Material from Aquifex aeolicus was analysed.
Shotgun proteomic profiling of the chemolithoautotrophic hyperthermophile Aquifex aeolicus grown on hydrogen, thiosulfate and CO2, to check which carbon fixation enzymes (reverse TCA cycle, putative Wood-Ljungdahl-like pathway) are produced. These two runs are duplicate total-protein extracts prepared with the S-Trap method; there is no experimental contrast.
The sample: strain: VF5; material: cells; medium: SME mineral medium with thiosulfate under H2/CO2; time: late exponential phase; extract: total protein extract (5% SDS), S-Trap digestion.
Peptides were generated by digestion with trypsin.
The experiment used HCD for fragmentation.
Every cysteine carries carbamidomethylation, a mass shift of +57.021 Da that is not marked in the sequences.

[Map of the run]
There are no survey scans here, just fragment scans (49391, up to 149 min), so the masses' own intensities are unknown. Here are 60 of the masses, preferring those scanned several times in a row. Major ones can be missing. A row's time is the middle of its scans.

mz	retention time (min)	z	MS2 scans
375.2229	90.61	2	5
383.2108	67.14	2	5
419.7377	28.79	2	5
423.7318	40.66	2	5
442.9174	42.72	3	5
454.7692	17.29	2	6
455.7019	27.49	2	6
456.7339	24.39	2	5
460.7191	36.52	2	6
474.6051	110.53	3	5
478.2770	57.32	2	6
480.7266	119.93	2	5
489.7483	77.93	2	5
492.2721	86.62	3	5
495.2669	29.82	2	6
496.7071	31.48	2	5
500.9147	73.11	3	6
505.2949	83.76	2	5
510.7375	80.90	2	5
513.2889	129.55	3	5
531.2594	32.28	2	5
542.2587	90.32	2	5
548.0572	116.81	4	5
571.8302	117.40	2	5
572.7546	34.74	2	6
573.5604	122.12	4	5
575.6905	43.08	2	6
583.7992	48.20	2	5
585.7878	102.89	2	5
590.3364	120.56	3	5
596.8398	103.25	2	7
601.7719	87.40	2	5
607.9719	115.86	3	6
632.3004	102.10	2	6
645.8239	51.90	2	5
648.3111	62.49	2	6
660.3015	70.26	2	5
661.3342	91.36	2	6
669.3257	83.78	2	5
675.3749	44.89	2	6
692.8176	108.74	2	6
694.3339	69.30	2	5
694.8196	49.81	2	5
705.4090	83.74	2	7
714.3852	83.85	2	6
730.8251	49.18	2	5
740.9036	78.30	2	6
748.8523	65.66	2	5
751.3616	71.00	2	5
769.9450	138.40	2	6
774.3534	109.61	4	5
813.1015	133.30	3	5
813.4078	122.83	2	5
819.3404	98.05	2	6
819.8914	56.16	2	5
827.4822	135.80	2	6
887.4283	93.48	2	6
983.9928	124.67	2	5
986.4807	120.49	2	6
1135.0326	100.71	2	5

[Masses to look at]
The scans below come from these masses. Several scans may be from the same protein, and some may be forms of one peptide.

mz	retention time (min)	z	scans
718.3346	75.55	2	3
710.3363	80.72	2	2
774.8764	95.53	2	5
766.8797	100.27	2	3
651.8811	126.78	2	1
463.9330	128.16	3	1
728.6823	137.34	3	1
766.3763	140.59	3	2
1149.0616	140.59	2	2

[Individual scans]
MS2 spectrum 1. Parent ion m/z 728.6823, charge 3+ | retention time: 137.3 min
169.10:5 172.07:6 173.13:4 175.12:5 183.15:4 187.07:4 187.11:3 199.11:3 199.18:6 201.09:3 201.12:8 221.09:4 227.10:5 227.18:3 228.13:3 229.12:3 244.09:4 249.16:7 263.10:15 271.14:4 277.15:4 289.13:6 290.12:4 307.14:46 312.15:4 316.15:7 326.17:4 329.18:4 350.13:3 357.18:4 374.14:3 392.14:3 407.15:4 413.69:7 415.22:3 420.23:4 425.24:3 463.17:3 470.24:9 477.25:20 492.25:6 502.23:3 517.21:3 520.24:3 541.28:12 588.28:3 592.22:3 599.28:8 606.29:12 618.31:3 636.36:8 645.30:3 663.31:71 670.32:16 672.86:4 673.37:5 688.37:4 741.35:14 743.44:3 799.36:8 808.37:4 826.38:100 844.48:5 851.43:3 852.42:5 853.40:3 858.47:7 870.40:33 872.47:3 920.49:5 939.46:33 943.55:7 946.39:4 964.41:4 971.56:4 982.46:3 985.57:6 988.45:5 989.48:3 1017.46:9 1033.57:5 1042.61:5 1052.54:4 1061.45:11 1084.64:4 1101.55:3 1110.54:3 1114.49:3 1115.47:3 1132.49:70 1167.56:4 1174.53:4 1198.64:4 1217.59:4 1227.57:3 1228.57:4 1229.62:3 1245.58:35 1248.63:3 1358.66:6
Best candidate: APPFQEAEFDIIYGEGICK (near certain, 99%)
Annotated peaks:
| m/z | ion |
|---|---|
| 826.38 | y7 |
| 663.31 | y6 |
| 1132.49 | b10 |
| 307.14 | y2 |
| 1245.58 | b11 |
| 870.40 | b8 |
| 939.46 | y8 |
| 477.25 | y4 |
| 670.32 | b6 |
| 263.10 | internal FD |
| 741.35 | b7 |
| 541.28 | b5 |
| 606.29 | y5 |
| 470.24 | internal PPFQ |
| 1017.46 | b9 |
| 599.28 | internal PPFQE |
| 201.12 | internal DI-CO |
| 249.16 | internal IY-CO |
| 413.69 | y7(2+) |
| 289.13 | y2-H2O |
| 1358.66 | b12 |
| 199.18 | internal II-CO |
| 169.10 | b2 |
| 357.18 | internal GEGI |
| 1052.54 | y9 |
| 420.23 | y3 |
| 187.07 | internal GE |
| 407.15 | internal YGEG |
| 277.15 | internal IY |
| 290.12 | y2-NH3 |
| 1228.57 | b11-H2O M+1 |
| 221.09 | internal YG |
| 244.09 | internal GEG |
| 1167.56 | y10 |
| 808.37 | y7-H2O |
| 502.23 | internal PFQE |
| 1114.49 | b10-H2O |
| 229.12 | internal DI |
| 1227.57 | b11-H2O |
| 227.18 | internal II |
| 588.28 | y5-H2O |
| 1115.47 | b10-NH3 |
| 201.09 | internal EA |
| 392.14 | internal EFD |
| 374.14 | internal EFD-H2O |
| 989.48 | a9 |
| 350.13 | internal YGE |
| 645.30 | y6-H2O |

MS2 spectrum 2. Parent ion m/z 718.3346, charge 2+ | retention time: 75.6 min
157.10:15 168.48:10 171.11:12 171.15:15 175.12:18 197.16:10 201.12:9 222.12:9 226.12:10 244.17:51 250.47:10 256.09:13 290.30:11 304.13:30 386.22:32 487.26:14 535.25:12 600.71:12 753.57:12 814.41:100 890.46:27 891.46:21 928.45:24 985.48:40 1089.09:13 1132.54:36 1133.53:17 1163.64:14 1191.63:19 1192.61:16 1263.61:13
Best candidate: GVM(+15.99)FGNPETTPGGR (near certain, 99%)
Annotated peaks:
| m/z | ion |
|---|---|
| 814.41 | y8 |
| 985.48 | y10 |
| 1132.54 | y11 |
| 386.22 | y4 |
| 304.13 | b3 |
| 928.45 | y9 |
| 175.12 | y1 |
| 157.10 | b2 |
| 487.26 | y5 |

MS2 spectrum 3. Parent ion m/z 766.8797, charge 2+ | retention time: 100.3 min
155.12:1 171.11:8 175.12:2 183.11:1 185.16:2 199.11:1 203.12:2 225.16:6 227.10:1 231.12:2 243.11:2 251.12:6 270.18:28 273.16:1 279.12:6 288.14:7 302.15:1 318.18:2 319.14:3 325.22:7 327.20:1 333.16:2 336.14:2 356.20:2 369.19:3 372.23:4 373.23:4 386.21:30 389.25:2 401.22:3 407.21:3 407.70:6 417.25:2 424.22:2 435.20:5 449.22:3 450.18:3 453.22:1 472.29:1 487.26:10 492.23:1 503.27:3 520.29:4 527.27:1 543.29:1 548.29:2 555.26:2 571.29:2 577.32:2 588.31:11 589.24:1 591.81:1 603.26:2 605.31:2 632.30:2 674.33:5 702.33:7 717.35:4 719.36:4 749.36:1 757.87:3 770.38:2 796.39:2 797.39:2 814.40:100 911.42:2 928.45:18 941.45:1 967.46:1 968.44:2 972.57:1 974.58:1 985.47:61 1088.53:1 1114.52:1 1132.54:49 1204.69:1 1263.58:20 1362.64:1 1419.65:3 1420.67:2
Compared with scan 2, this peptide measures about 97.09 Da heavier. Recurring here: scan 2's y1, y4, y5, y8, y9, y10 and y11. Shifted by that mass: that scan's b3 to 401.22 (b4 here).
Best candidate: IGVMFGNPETTPGGR (near certain, 99%)
Annotated peaks:
| m/z | ion |
|---|---|
| 814.40 | y8 |
| 985.47 | y10 |
| 1132.54 | y11 |
| 386.21 | y4 |
| 270.18 | b3 |
| 1263.58 | y12 |
| 928.45 | y9 |
| 588.31 | y6 |
| 487.26 | y5 |
| 171.11 | b2 |
| 702.33 | b7-NH3 |
| 288.14 | internal GVM |
| 407.70 | y8(2+) |
| 279.12 | internal MF |
| 251.12 | internal MF-CO |
| 435.20 | internal GVMF |
| 717.35 | y7 |
| 373.23 | a4 |
| 719.36 | b7 |
| 520.29 | a5 |
| 401.22 | b4 |
| 450.18 | internal MFGN |
| 369.19 | y4-NH3 |
| 319.14 | internal FGN |
| 757.87 | precursor-H2O(2+) |
| 796.39 | y8-H2O |
| 797.39 | y8-NH3 |
| 175.12 | y1 |
| 571.29 | y6-NH3 |
| 605.31 | b6 |
| 231.12 | internal VM |
| 968.44 | y10-NH3 |
| 577.32 | a6 |
| 632.30 | y12(2+) |
| 911.42 | y9-NH3 |
| 548.29 | b5 |
| 336.14 | internal MFG |
| 203.12 | internal VM-CO |
| 967.46 | y10-H2O |
| 227.10 | internal PE |
| 1114.52 | y11-H2O |
| 199.11 | internal TP |
| 1362.64 | y13 |

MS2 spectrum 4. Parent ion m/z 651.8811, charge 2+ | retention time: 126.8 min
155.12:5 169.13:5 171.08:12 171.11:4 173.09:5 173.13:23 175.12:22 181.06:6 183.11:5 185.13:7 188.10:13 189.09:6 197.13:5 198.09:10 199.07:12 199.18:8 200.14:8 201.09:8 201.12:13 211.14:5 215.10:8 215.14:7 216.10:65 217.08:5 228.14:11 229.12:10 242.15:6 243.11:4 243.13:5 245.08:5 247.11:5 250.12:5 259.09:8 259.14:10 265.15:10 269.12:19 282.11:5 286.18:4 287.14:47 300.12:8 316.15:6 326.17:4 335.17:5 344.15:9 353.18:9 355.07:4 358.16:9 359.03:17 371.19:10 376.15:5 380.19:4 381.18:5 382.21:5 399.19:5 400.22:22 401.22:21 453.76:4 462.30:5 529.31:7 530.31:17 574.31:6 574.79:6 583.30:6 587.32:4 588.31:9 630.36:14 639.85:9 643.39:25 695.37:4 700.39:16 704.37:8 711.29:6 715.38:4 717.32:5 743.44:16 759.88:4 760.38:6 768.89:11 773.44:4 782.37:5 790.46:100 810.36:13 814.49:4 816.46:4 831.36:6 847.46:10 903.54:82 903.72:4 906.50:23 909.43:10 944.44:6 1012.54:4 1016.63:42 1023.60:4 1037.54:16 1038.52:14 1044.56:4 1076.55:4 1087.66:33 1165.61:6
Best candidate: NTALIFINQIR (near certain, 99%)
Annotated peaks:
| m/z | ion |
|---|---|
| 790.46 | y6 |
| 903.54 | y7 |
| 216.10 | b2 |
| 287.14 | b3 |
| 1016.63 | y8 |
| 1087.66 | y9 |
| 643.39 | y5 |
| 400.22 | b4 |
| 175.12 | y1 |
| 269.12 | b3-H2O |
| 530.31 | y4 |
| 188.10 | a2 |
| 199.07 | b2-NH3 |
| 228.14 | internal IN |
| 198.09 | b2-H2O |
| 259.14 | a3 |
| 200.14 | internal IN-CO |
| 185.13 | internal AL |
| 242.15 | internal QI |
| 173.09 | internal TA |
| 382.21 | b4-H2O |
| 286.18 | internal TAL |
| 243.11 | internal NQ |

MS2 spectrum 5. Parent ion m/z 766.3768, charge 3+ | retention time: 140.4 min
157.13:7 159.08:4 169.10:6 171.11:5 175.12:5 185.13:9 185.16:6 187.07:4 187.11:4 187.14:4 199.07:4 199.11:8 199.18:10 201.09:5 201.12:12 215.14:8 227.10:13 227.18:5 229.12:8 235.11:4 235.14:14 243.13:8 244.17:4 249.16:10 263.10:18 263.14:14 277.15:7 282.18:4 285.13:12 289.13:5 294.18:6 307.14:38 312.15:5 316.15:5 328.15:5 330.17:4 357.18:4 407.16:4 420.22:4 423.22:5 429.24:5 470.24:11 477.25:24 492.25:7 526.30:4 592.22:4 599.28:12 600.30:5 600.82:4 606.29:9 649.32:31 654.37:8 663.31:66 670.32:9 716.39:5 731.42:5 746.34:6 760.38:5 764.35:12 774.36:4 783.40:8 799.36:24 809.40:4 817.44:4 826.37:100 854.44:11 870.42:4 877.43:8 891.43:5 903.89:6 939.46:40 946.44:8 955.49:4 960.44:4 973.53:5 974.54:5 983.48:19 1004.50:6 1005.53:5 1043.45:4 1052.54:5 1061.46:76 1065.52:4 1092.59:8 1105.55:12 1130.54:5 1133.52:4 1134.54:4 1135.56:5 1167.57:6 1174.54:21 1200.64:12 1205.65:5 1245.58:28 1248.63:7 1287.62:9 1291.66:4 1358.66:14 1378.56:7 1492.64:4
Relative to scan 1, this peptide measures about 113.08 Da heavier. Recurring here: scan 1's y3, y4, y5, y6, y7, y8, y9 and y10. Moved by the same mass: scan 1's b2 to 282.18 (b3 here), b6 to 783.40 (b7 here), b7 to 854.44 (b8 here), b8 to 983.48 (b9 here), b9 to 1130.54 (b10 here).
Best candidate: LAPPFQEAEFDIIYGEGICK (near certain, 99%)
Annotated peaks:
| m/z | ion |
|---|---|
| 826.37 | y7 |
| 663.31 | y6 |
| 939.46 | y8 |
| 307.14 | y2 |
| 1245.58 | b11 |
| 477.25 | y4 |
| 983.48 | b9 |
| 263.10 | internal FD |
| 1358.66 | b12 |
| 201.12 | internal DI-CO |
| 599.28 | internal PPFQE |
| 470.24 | y8(2+) |
| 854.44 | b8 |
| 199.18 | internal II-CO |
| 249.16 | internal IY-CO |
| 606.29 | y5 |
| 670.32 | internal PPFQEA |
| 185.13 | b2 |
| 229.12 | internal DI |
| 783.40 | b7 |
| 277.15 | internal IY |
| 157.13 | a2 |
| 169.10 | internal AP |
| 1167.57 | y10 |
| 1130.54 | b10 |
| 227.18 | internal II |
| 760.38 | precursor-H2O(3+) |
| 201.09 | internal EA |
| 1052.54 | y9 |
| 289.13 | y2-H2O |
| 171.11 | internal GI |
| 187.07 | internal GE |
| 420.22 | y3 |
| 407.16 | internal YGEG |
| 235.11 | internal FD-CO |
| 357.18 | internal GEGI |
| 159.08 | internal GE-CO |
| 282.18 | b3 |
| 955.49 | a9 |
| 526.30 | b5 |

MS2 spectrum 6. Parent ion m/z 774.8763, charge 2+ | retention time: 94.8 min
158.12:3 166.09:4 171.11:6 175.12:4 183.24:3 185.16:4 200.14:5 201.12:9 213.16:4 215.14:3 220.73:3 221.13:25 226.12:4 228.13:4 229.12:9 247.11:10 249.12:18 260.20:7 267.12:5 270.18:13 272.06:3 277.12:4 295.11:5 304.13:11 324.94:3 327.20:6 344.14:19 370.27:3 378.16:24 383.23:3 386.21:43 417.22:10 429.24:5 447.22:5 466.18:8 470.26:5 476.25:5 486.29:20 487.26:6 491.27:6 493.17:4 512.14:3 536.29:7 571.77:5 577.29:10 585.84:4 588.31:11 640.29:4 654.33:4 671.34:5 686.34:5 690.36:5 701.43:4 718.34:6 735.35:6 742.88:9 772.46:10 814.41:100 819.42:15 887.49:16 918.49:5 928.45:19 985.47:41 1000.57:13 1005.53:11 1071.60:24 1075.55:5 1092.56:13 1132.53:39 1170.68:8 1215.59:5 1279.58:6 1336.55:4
Relative to scan 3, this peptide measures about 15.99 Da heavier. The peaks in common include scan 3's y1, y4, y5, y6, y8, y9, y10 and y11. Moved by the same mass, divided by the ion's charge: that scan's b4 to 417.22, b7 to 735.35, y12 to 1279.58, y12(2+) to 640.29.
Best candidate: IGVM(+15.99)FGNPETTPGGR (near certain, 99%)
Annotated peaks:
| m/z | ion |
|---|---|
| 814.41 | y8 |
| 386.21 | y4 |
| 985.47 | y10 |
| 1132.53 | y11 |
| 928.45 | y9 |
| 270.18 | b3 |
| 304.13 | internal GVM(+15.99) |
| 588.31 | y6 |
| 417.22 | b4 |
| 247.11 | internal VM(+15.99) |
| 742.88 | precursor-CH4SO(2+) |
| 1279.58 | y12 |
| 718.34 | y14(2+) |
| 171.11 | b2 |
| 487.26 | y5 |
| 735.35 | b7 |
| 295.11 | internal M(+15.99)F |
| 267.12 | internal M(+15.99)F-CO |
| 686.34 | y14-CH4SO(2+) |
| 175.12 | y1 |
| 640.29 | y12(2+) |

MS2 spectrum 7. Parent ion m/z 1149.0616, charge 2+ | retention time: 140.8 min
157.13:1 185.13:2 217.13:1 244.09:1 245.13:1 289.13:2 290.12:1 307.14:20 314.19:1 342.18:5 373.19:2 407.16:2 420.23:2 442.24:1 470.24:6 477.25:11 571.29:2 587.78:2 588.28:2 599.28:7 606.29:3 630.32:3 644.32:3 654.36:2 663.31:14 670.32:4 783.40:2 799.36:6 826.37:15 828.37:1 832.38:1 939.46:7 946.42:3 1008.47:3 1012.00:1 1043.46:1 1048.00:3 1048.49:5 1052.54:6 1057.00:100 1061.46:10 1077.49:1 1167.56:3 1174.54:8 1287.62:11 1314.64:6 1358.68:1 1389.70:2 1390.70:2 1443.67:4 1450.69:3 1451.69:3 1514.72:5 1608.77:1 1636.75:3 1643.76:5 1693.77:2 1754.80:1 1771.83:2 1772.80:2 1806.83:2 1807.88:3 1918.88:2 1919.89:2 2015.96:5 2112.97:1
Same neutral mass as scan 5, at another charge and at about the same time. Recurring here: scan 5's y3, y4, y5, y6, y7, y8, y9 and y10.
Best candidate: LAPPFQEAEFDIIYGEGICK (near certain, 99%)
Annotated peaks:
| m/z | ion |
|---|---|
| 1057.00 | y18(2+) |
| 307.14 | y2 |
| 826.37 | y7 |
| 663.31 | y6 |
| 477.25 | y4 |
| 939.46 | y8 |
| 599.28 | internal PPFQE |
| 470.24 | internal PPFQ |
| 1052.54 | y9 |
| 1314.64 | y11 |
| 1514.72 | y13 |
| 342.18 | internal PPF |
| 1643.76 | y14 |
| 1048.49 | y18-NH3(2+) |
| 670.32 | internal PPFQEA |
| 1443.67 | y12 |
| 1167.56 | y10 |
| 1048.00 | y18-H2O(2+) |
| 606.29 | y5 |
| 1008.47 | y17(2+) |
| 1919.89 | y16 M+1 |
| 289.13 | y2-H2O |
| 185.13 | b2 |
| 1771.83 | y15 |
| 588.28 | y5-H2O |
| 420.23 | y3 |
| 373.19 | internal PFQ |
| 1918.88 | y16 |
| 654.36 | b6 |
| 407.16 | internal YGEG |
| 783.40 | b7 |
| 244.09 | internal GEG |
| 1754.80 | y15-NH3 |
| 290.12 | y2-NH3 |
| 157.13 | a2 |
| 217.13 | internal PF-CO |
| 245.13 | internal PF |
| 2112.97 | y18 |

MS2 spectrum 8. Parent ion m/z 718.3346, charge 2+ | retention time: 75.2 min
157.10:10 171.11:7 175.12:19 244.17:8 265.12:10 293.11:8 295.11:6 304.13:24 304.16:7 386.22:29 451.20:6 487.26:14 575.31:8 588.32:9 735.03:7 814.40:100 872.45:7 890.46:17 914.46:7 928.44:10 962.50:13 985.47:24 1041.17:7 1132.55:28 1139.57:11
The same precursor as scan 2 and at about the same time. Recurring here: that scan's b3, y1, y4, y5, y8, y9, y10 and y11.
Best candidate: GVM(+15.99)FGNPETTPGGR (near certain, 99%)
Annotated peaks:
| m/z | ion |
|---|---|
| 814.40 | y8 |
| 386.22 | y4 |
| 1132.55 | y11 |
| 304.13 | b3 |
| 985.47 | y10 |
| 175.12 | y1 |
| 487.26 | y5 |
| 157.10 | b2 |
| 928.44 | y9 |
| 588.32 | y6 |
| 295.11 | internal M(+15.99)F |
| 451.20 | b4 |

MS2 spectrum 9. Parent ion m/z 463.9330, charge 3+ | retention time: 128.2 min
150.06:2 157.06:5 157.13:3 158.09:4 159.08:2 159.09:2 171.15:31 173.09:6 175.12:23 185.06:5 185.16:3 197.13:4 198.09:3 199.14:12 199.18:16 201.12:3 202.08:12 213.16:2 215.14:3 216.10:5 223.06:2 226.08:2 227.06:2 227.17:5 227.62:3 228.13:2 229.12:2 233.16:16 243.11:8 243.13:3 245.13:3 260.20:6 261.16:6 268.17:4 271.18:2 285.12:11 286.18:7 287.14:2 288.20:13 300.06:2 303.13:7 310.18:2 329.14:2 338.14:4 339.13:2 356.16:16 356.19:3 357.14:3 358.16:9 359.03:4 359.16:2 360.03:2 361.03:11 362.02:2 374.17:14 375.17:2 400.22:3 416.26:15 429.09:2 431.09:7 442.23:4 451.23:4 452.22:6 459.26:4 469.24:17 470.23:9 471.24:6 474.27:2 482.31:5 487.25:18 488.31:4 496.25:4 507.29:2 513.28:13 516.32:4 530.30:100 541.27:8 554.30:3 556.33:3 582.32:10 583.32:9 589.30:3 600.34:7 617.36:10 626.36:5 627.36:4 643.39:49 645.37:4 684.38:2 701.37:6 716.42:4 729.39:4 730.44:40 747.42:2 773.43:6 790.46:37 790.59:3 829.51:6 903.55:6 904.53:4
Against scan 4, this peptide measures about 87.03 Da heavier. Recurring here: scan 4's y1, y4, y5 and y6. Moved by the same mass: scan 4's b2 to 303.13 (b3 here), b3 to 374.17 (b4 here), b4 to 487.25 (b5 here).
Best candidate: SNTALIFINQIR (near certain, 99%)
Annotated peaks:
| m/z | ion |
|---|---|
| 530.30 | y4 |
| 643.39 | y5 |
| 790.46 | y6 |
| 175.12 | y1 |
| 487.25 | b5 |
| 469.24 | b5-H2O |
| 356.16 | b4-H2O |
| 199.18 | internal LI-CO |
| 233.16 | internal IF-CO |
| 416.26 | y3 |
| 374.17 | b4 |
| 288.20 | y2 |
| 513.28 | y4-NH3 |
| 202.08 | b2 |
| 285.12 | b3-H2O |
| 582.32 | b6-H2O |
| 470.23 | b5-NH3 |
| 243.11 | internal NQ |
| 600.34 | b6 |
| 303.13 | b3 |
| 286.18 | internal TAL |
| 261.16 | internal IF |
| 173.09 | internal TA |
| 773.43 | y6-NH3 |
| 626.36 | y5-NH3 |
| 216.10 | internal NT |
| 227.17 | internal LI |
| 185.06 | b2-NH3 |
| 268.17 | internal TAL-H2O |
| 729.39 | b7-H2O |
| 459.26 | a5 |
| 158.09 | y1-NH3 |
| 400.22 | internal NTAL |
| 356.19 | internal INQ |
| 198.09 | internal NT-H2O |
| 357.14 | b4-NH3 |
| 228.13 | internal IN |
| 271.18 | y2-NH3 |
| 287.14 | internal NTA |

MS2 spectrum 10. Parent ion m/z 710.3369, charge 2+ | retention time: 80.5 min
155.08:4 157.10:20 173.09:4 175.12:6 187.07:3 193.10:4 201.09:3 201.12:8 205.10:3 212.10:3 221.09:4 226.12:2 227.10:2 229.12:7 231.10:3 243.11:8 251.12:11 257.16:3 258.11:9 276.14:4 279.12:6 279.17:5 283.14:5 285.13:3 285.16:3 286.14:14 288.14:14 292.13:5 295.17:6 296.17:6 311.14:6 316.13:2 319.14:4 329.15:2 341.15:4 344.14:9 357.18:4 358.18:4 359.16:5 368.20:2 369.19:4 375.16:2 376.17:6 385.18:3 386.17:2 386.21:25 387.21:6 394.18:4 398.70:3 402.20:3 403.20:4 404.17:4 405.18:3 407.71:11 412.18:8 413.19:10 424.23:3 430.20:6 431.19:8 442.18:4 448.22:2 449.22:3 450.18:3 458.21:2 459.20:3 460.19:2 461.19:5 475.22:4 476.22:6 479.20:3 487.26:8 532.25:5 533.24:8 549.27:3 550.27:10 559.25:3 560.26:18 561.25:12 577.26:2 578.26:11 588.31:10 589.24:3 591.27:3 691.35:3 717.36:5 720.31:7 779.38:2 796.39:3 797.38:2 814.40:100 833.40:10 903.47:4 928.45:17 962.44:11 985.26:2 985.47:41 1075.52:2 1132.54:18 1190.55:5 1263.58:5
Against scan 2, this peptide measures about 16.00 Da lighter. The peaks in common include that scan's b2, y1, y4, y5, y8, y9, y10 and y11. Shifted by that mass: that scan's b3 to 288.14.
Best candidate: GVMFGNPETTPGGR (near certain, 99%)
Annotated peaks:
| m/z | ion |
|---|---|
| 814.40 | y8 |
| 985.47 | y10 |
| 386.21 | y4 |
| 157.10 | b2 |
| 1132.54 | y11 |
| 928.45 | y9 |
| 288.14 | b3 |
| 407.71 | y8(2+) |
| 251.12 | internal MF-CO |
| 588.31 | y6 |
| 487.26 | y5 |
| 279.12 | internal MF |
| 175.12 | y1 |
| 1263.58 | y12 |
| 717.36 | y7 |
| 369.19 | y4-NH3 |
| 155.08 | internal PG |
| 319.14 | internal FGN |
| 341.15 | internal NPE |
| 357.18 | internal TTPG |
| 212.10 | internal NP |
| 205.10 | internal FG |
| 231.10 | internal ET |
| 796.39 | y8-H2O |
| 398.70 | y8-H2O(2+) |
| 227.10 | internal PE |
| 797.38 | y8-NH3 |

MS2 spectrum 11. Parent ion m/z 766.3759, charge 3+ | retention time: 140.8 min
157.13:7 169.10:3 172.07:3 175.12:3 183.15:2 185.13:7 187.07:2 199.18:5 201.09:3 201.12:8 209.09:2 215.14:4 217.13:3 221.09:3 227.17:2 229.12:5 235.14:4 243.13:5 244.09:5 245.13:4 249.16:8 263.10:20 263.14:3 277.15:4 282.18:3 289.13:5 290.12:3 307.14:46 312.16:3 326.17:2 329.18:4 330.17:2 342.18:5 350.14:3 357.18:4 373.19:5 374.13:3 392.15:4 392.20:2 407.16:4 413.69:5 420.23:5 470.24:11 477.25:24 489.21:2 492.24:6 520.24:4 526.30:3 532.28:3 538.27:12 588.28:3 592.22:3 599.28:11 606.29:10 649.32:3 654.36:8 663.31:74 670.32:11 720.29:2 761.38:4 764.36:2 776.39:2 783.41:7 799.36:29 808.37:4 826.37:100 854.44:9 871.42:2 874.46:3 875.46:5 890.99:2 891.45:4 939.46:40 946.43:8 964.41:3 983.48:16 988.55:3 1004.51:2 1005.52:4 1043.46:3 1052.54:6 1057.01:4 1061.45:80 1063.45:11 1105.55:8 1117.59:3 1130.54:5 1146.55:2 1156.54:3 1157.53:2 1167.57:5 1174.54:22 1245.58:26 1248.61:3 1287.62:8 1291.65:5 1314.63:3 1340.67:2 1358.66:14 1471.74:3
The same precursor as scan 5 and at about the same time. The peaks in common include that scan's y3, y4, y5, y6, y7, y8, y9 and y10.
Best candidate: LAPPFQEAEFDIIYGEGICK (near certain, 99%)
Annotated peaks:
| m/z | ion |
|---|---|
| 826.37 | y7 |
| 663.31 | y6 |
| 307.14 | y2 |
| 939.46 | y8 |
| 1245.58 | b11 |
| 477.25 | y4 |
| 263.10 | internal FD |
| 983.48 | b9 |
| 1358.66 | b12 |
| 599.28 | internal PPFQE |
| 670.32 | internal PPFQEA |
| 470.24 | internal PPFQ |
| 606.29 | y5 |
| 854.44 | b8 |
| 654.36 | b6 |
| 249.16 | internal IY-CO |
| 201.12 | internal DI-CO |
| 157.13 | a2 |
| 783.41 | b7 |
| 185.13 | b2 |
| 1052.54 | y9 |
| 1167.57 | y10 |
| 373.19 | internal PFQ |
| 229.12 | internal DI |
| 199.18 | internal II-CO |
| 413.69 | y7(2+) |
| 244.09 | internal GEG |
| 420.23 | y3 |
| 289.13 | y2-H2O |
| 1130.54 | b10 |
| 808.37 | y7-H2O |
| 407.16 | internal YGEG |
| 357.18 | internal GEGI |
| 245.13 | internal PF |
| 392.15 | internal EFD |
| 277.15 | internal IY |
| 1057.01 | y18(2+) |
| 526.30 | b5 |
| 201.09 | internal EA |
| 1471.74 | b13 |
| 588.28 | y5-H2O |
| 374.13 | internal EFD-H2O |
| 1314.63 | y11 |
| 221.09 | internal YG |
| 169.10 | internal AP |
| 290.12 | y2-NH3 |
| 350.14 | internal YGE |
| 217.13 | internal PF-CO |
| 282.18 | b3 |
| 227.17 | internal II |
| 187.07 | internal GE |

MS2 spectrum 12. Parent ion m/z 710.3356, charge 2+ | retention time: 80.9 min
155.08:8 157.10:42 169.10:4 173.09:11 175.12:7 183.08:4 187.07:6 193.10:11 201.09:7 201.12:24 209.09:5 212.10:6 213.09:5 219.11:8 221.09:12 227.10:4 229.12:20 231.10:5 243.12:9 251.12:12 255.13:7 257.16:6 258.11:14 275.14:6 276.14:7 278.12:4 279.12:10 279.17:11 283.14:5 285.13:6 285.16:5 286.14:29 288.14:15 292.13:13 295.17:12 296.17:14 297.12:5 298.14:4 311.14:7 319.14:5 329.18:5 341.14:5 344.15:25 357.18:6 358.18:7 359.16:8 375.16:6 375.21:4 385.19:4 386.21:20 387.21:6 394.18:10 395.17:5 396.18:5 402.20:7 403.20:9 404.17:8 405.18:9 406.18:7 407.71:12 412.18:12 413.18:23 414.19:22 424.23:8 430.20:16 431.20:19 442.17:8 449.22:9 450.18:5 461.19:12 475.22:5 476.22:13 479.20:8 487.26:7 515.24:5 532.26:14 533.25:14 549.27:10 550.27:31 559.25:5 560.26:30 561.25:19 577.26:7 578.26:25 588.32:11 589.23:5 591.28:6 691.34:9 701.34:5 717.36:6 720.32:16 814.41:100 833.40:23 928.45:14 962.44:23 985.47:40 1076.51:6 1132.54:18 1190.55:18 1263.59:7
Same precursor as scan 10 and at about the same time. Recurring here: scan 10's y6, y7, y8, y8(2+), y9, y10, y11 and y12.
Best candidate: GVMFGNPETTPGGR (near certain, 99%)
Annotated peaks:
| m/z | ion |
|---|---|
| 814.41 | y8 |
| 157.10 | b2 |
| 985.47 | y10 |
| 386.21 | y4 |
| 1132.54 | y11 |
| 288.14 | b3 |
| 928.45 | y9 |
| 407.71 | y8(2+) |
| 588.32 | y6 |
| 1263.59 | y12 |
| 487.26 | y5 |
| 175.12 | y1 |
| 212.10 | internal PGG |
| 357.18 | internal TTPG |
| 717.36 | y7 |
| 701.34 | precursor-H2O(2+) |
| 319.14 | internal FGN |
| 450.18 | internal MFGN |
| 589.23 | b6-NH3 |

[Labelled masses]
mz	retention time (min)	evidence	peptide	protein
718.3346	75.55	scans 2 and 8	GVM(+15.99)FGNPETTPGGR	recA
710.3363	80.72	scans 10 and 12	GVMFGNPETTPGGR	recA
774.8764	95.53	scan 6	IGVM(+15.99)FGNPETTPGGR	recA
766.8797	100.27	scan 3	IGVMFGNPETTPGGR	recA
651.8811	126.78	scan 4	NTALIFINQIR	recA
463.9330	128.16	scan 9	SNTALIFINQIR	recA
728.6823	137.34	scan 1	APPFQEAEFDIIYGEGICK	recA
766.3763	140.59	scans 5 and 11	LAPPFQEAEFDIIYGEGICK	recA
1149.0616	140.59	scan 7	LAPPFQEAEFDIIYGEGICK	recA

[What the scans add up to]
- Scans 1, 2, 3, 4, 5, 6, 7, 8, 9, 10, 11 and 12: 6 peptides of Protein RecA (recA, O67905). These scans cover residues 187-198, 201-215 and 253-272 of its 345 residues.